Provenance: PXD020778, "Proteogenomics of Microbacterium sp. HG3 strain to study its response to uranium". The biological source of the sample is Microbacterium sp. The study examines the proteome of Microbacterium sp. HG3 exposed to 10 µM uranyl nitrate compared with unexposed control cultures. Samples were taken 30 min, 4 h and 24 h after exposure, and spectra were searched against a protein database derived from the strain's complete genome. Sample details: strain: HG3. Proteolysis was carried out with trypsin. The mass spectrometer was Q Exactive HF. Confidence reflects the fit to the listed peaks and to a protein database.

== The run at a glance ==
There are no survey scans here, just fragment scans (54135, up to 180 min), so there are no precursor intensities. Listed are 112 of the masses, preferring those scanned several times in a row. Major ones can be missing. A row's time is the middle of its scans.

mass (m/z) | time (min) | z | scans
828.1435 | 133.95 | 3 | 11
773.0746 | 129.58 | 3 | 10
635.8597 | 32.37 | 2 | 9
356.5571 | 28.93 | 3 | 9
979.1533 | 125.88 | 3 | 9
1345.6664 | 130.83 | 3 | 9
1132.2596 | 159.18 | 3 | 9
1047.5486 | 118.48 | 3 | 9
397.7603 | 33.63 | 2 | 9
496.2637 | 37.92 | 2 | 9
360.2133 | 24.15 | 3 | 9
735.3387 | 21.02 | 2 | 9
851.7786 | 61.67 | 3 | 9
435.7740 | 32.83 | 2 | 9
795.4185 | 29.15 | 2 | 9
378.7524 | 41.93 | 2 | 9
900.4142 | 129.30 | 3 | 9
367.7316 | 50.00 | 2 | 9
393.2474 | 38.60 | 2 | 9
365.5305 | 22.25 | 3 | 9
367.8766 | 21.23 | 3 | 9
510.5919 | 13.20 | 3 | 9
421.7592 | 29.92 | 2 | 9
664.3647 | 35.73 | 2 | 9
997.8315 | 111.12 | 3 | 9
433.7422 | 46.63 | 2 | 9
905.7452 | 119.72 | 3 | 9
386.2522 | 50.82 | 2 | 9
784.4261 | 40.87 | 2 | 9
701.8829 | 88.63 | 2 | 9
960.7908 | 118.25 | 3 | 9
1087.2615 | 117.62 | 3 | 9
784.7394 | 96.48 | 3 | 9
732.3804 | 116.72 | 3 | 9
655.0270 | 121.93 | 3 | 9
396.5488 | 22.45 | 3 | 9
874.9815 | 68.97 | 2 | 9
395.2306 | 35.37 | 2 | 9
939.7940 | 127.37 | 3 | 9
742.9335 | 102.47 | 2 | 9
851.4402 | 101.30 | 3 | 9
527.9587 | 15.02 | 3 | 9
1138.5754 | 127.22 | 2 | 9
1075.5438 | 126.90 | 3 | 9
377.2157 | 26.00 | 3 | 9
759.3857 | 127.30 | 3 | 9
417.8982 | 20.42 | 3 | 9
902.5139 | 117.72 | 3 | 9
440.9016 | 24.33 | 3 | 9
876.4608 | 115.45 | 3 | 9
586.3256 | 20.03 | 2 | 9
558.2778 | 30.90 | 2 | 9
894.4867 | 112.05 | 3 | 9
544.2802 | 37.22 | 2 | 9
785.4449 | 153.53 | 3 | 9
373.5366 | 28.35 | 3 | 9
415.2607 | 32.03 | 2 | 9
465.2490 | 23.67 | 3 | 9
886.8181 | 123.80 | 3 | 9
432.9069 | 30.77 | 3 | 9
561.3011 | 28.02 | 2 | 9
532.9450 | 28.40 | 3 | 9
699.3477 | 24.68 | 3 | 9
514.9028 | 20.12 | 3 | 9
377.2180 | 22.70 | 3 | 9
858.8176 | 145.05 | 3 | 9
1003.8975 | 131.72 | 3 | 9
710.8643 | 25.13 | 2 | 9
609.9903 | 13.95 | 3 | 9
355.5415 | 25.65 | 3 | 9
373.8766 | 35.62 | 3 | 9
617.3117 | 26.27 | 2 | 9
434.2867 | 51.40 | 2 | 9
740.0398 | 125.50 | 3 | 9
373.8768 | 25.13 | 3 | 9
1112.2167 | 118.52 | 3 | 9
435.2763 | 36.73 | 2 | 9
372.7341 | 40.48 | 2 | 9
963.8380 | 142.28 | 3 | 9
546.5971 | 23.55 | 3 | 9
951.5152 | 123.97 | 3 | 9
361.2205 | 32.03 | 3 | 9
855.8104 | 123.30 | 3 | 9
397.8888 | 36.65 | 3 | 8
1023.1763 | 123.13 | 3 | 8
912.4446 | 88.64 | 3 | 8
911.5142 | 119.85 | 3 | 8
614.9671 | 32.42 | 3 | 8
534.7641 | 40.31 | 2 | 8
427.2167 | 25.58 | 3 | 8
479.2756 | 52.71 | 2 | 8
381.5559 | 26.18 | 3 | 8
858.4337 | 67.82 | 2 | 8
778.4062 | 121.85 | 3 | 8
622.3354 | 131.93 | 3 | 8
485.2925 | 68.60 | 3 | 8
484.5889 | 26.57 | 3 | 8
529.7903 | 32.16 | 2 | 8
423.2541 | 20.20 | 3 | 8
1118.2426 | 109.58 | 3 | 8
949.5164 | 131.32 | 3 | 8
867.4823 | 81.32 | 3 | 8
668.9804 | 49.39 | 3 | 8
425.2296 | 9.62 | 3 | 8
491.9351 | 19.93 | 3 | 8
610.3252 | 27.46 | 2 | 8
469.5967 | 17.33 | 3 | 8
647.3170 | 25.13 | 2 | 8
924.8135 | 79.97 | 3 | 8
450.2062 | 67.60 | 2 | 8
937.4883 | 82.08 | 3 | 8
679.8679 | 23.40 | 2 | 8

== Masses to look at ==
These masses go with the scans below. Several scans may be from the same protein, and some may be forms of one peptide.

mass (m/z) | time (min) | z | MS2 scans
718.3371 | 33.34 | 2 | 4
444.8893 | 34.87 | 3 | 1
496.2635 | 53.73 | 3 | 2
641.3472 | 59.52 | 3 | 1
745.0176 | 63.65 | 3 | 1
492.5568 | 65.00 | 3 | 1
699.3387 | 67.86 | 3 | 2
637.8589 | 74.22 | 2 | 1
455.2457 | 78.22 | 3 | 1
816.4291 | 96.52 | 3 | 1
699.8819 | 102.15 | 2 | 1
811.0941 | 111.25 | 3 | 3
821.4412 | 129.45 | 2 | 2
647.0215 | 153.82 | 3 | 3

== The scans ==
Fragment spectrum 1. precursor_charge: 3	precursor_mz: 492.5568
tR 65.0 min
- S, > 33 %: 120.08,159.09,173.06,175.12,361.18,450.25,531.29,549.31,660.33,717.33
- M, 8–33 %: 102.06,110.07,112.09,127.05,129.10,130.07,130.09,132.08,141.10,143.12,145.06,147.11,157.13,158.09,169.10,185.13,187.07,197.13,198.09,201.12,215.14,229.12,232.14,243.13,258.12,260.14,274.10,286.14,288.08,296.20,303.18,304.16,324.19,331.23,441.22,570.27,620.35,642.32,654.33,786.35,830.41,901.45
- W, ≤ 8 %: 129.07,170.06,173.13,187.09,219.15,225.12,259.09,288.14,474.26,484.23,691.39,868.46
Sequence: DGDTWALFEHER
Posterior probability: 99%
Peak identities:
120.08,immonium F
175.12,y1
159.09,immonium W
173.06,b2
717.33,y5
901.45,y7
830.41,y6
110.07,immonium H
145.06,a2
570.27,y4
441.22,y3
274.10,internal-GDT
158.09,y1-17
102.06,immonium E
304.16,y2
288.08,b3
112.09,immonium R-17
Probable co-eluting peptide: IEEELGDAAVFAGR, 3+, precursor 492.92. Ions: y2 232.14, b2 243.13, y3 303.18, y4 450.25, y5 549.31, y6 620.35, y7 691.39, b7 786.35

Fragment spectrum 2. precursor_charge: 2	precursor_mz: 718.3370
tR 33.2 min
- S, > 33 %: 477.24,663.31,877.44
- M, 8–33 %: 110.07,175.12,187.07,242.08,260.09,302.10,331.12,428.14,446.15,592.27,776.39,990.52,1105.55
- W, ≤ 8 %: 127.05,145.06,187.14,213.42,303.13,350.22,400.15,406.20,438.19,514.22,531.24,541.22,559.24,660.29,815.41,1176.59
Sequence: GSDADITIADAGSSR
Posterior probability: 99%
Peak identities:
877.44,y9
663.31,y7
477.24,y5
990.52,y10
1105.55,y11
776.39,y8
260.09,b3
446.15,b5
242.08,b3-18
592.27,y6
302.10,internal-DAD
428.14,b5-18
187.07,internal-DA
175.12,y1
331.12,b4
541.22,b6-18
303.13,a4
559.24,b6
127.05,b2-18
406.20,y4
1176.59,y12
145.06,b2
660.29,b7

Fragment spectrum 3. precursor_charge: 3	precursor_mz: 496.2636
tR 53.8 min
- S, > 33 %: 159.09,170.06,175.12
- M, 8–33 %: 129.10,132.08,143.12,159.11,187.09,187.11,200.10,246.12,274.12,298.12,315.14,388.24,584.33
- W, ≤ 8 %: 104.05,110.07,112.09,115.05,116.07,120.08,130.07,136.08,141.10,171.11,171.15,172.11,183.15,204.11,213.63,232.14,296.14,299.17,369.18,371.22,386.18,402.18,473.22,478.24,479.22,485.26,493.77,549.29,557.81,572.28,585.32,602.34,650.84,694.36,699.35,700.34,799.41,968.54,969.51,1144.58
Sequence: VSWQAVVDVDGRR
Posterior probability: 99%
Peak identities:
159.09,immonium W
175.12,y1
159.11,a2
388.24,y3
246.12,internal-SW-28
187.11,b2
274.12,internal-SW
315.14,internal-WQ
584.33,y5-18
200.10,internal-QA
143.12,internal-AV-28
473.22,internal-SWQA
799.41,y7-17
700.34,y6-17
699.35,y6-18
969.51,y9-17
171.11,internal-AV
112.09,immonium R-17
549.29,y10-17^2
386.18,internal-WQA
602.34,y5
694.36,y12^2
402.18,internal-SWQ
493.77,y9^2
485.26,y4-18
572.28,b5
371.22,y3-17
585.32,y5-17
557.81,y10^2
172.11,internal-QA-28
968.54,y9-18
299.17,internal-QAV
650.84,y11^2

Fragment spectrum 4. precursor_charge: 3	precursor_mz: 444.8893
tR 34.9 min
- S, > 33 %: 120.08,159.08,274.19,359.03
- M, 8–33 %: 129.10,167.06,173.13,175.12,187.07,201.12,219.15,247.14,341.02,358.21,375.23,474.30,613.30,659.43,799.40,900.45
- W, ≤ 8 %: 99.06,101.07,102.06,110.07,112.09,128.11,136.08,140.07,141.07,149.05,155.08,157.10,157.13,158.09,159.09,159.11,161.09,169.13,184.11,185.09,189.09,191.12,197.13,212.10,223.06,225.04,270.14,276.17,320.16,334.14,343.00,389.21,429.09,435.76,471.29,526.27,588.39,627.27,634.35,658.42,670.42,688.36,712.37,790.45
Sequence: DAFVTSVSHDVR
Posterior probability: 99%
Peak identities:
120.08,immonium F
159.08,a2
274.19,y2
175.12,y1
613.30,y5
187.07,b2
799.40,y7
900.45,y8
712.37,y6
334.14,b3
110.07,immonium H
526.27,y4
112.09,immonium R-17
158.09,y1-17
389.21,y3
Probable co-eluting peptide: VGVYIPGGK, 2+, precursor 445.26. Ions: b2 157.10, y4 358.21, y5 471.29, y6 634.35, y8 790.45

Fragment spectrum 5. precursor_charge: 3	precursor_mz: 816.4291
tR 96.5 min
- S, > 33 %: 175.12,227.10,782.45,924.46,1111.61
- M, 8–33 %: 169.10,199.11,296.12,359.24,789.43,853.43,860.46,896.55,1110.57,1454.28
Sequence: RALVVGADLTDPESVAAM(+15.99)FEAIR
Posterior probability: 90%
Peak identities:
1111.61,b11
782.45,b8
227.10,internal-PE
924.46,y8
175.12,y1
853.43,y7
860.46,y8-64
789.43,b16-17^2
199.11,internal-PE-28
359.24,y3
1110.57,y10

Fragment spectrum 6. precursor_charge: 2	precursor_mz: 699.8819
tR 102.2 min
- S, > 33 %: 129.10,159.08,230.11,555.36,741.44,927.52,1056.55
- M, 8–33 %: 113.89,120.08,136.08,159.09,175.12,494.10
Sequence: SAAIEWWPLGIR
Posterior probability: 99%
Peak identities:
230.11,b3
927.52,y7
555.36,y5
159.08,b2
741.44,y6
175.12,y1
159.09,immonium W

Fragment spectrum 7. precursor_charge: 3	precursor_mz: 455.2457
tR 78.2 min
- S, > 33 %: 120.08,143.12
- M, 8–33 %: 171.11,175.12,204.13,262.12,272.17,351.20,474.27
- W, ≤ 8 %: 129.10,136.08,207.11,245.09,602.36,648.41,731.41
Sequence: GLLDSFEKGLER
Posterior probability: 90%
Peak identities:
143.12,a2
120.08,immonium F
171.11,b2
474.27,y4
175.12,y1
731.41,y6
602.36,y5

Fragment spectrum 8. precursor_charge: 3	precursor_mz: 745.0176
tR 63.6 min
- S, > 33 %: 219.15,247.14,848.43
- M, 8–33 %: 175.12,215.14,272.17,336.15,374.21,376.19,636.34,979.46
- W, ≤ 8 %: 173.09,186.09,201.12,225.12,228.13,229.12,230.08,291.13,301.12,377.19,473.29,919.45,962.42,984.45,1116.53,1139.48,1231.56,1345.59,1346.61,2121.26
Sequence: FVELANDVNDHMPDYVAQR
Posterior probability: 99%
Peak identities:
219.15,a2
848.43,y7
247.14,b2
636.34,y5
175.12,y1
376.19,b3
979.46,y8
374.21,y3
1116.53,y9
301.12,internal-AND
1231.56,y10
1345.59,y11
186.09,internal-AN
962.42,y8-17
230.08,internal-ND
201.12,internal-VE-28
473.29,y4
229.12,internal-VE

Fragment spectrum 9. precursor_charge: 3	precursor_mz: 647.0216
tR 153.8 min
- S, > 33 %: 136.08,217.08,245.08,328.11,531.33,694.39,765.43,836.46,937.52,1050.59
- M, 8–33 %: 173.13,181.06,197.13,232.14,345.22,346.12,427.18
Sequence: LGPGGLGAARDAVWTLTQR
Posterior probability: 60%
Peak identities:
694.39,b9
836.46,y16^2

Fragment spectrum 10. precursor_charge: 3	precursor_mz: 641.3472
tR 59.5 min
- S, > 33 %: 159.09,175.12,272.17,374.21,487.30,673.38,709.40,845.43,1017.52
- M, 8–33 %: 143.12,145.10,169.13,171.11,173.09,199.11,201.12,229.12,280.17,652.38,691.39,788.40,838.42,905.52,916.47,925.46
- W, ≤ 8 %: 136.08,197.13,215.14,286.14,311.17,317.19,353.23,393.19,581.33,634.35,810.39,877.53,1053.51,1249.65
Sequence: RPVVEAGPVTAGDWIGAAR
Posterior probability: 99%
Peak identities:
709.40,b7
845.43,y8
374.21,y4
159.09,immonium W
673.38,y6
1017.52,y10
175.12,y1
487.30,y5
171.11,internal-IG
905.52,b9
143.12,internal-IG-28
169.13,internal-PV-28
916.47,y9
229.12,internal-VE
652.38,b6
145.10,internal-TA-28
201.12,internal-VT
173.09,internal-TA
788.40,y7
691.39,b7-18
1249.65,b13
877.53,a9
581.33,b5
353.23,b3
317.19,y3
197.13,internal-PV

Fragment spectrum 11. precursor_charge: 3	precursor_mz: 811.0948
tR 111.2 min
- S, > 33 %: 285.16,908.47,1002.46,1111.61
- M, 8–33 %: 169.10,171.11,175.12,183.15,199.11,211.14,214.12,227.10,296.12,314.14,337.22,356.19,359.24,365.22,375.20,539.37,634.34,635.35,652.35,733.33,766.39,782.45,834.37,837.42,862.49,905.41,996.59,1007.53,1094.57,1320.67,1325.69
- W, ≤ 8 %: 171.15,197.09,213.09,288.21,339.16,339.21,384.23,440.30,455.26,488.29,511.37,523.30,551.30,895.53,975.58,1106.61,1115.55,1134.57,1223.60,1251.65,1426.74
Compared with scan 5, this peptide measures about 16.00 Da lighter. Shared peaks include that scan's b8, b11, y1 and y3. Shifted by that mass: scan 5's y7 to 837.42, y8 to 908.47, y10 to 1094.57.
Sequence: RALVVGADLTDPESVAAMFEAIR
Posterior probability: 99%
Peak identities:
1111.61,b11
908.47,y8
175.12,y1
782.45,b8
296.12,internal-TDP-18
837.42,y7
766.39,y6
635.35,y5
1320.67,y12
314.14,internal-TDP
1094.57,y10
539.37,b5
359.24,y3
1007.53,y9
996.59,b10
440.30,b4
895.53,b9
488.29,y4
1223.60,y11
288.21,y2
511.37,a5

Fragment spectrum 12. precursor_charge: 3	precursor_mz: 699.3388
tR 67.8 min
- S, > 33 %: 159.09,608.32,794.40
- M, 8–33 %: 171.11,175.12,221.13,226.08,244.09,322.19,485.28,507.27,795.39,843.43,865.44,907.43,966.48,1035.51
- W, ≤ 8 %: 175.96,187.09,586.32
Sequence: DQKLTVENSDTAWTNAFR
Posterior probability: 99%
Peak identities:
794.40,y6
608.32,y5
159.09,immonium W
865.44,y7
507.27,y4
966.48,y8
244.09,b2
175.12,y1
795.39,b14^2
485.28,b4
226.08,b2-18
322.19,y2
586.32,b5

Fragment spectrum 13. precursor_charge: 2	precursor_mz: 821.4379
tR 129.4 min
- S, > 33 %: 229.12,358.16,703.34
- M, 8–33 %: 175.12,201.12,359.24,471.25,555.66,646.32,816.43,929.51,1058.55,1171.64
Sequence: DIEILELLGGDDALR
Posterior probability: 99%
Peak identities:
703.34,y7
358.16,b3
229.12,b2
1171.64,y11
201.12,a2
175.12,y1
816.43,y8
359.24,y3
1058.55,y10
471.25,b4
929.51,y9
646.32,y6

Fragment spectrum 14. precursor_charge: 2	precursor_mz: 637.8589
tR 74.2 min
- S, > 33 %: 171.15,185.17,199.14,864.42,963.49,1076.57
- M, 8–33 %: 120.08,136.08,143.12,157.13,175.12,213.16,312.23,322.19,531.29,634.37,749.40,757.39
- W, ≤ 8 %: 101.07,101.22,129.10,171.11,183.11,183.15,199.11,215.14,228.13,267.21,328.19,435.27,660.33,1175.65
Sequence: VVLVDDQALFR
Posterior probability: 99%
Peak identities:
199.14,b2
171.15,a2
1076.57,y9
864.42,y7
963.49,y8
185.17,internal-VL-28
175.12,y1
312.23,b3
634.37,y5
120.08,immonium F
213.16,internal-VL
749.40,y6
322.19,y2
1175.65,y10
101.07,immonium Q
435.27,y3
328.19,internal-LVD

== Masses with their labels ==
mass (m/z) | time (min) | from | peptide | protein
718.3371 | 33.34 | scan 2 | GSDADITIADAGSSR | DUF2662 domain-containing protein (A0AAD3X210)
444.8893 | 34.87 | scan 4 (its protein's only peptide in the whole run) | DAFVTSVSHDVR | Hydrolase (A0A147EMF3) (rests on one peptide)
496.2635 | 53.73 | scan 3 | VSWQAVVDVDGRR | DUF2662 domain-containing protein (A0AAD3X210)
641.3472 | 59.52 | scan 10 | RPVVEAGPVTAGDWIGAAR | -
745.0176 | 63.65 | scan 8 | FVELANDVNDHMPDYVAQR | -
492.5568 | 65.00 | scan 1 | DGDTWALFEHER | -
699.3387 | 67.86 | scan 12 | DQKLTVENSDTAWTNAFR | -
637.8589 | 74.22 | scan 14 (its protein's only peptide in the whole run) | VVLVDDQALFR | Response regulator transcription factor (A0ACD4B8T5) (rests on one peptide)
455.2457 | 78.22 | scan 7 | GLLDSFEKGLER | DUF2662 domain-containing protein (A0AAD3X210)
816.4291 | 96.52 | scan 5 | RALVVGADLTDPESVAAM(+15.99)FEAIR | -
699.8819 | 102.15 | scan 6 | SAAIEWWPLGIR | -
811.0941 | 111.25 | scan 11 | RALVVGADLTDPESVAAMFEAIR | -
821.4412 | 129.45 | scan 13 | DIEILELLGGDDALR | -
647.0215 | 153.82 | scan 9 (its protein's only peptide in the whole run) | LGPGGLGAARDAVWTLTQR (uncertain) | Lysophospholipase (A0A2T7WRQ2), if the peptide is right (rests on one peptide)

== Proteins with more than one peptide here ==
- Scans 2, 3 and 7: 3 peptides of DUF2662 domain-containing protein (F6W70_16695, A0AAD3X210, Microbacterium maritypicum). These scans cover residues 29-40, 153-165 and 178-192 of its 268 residues.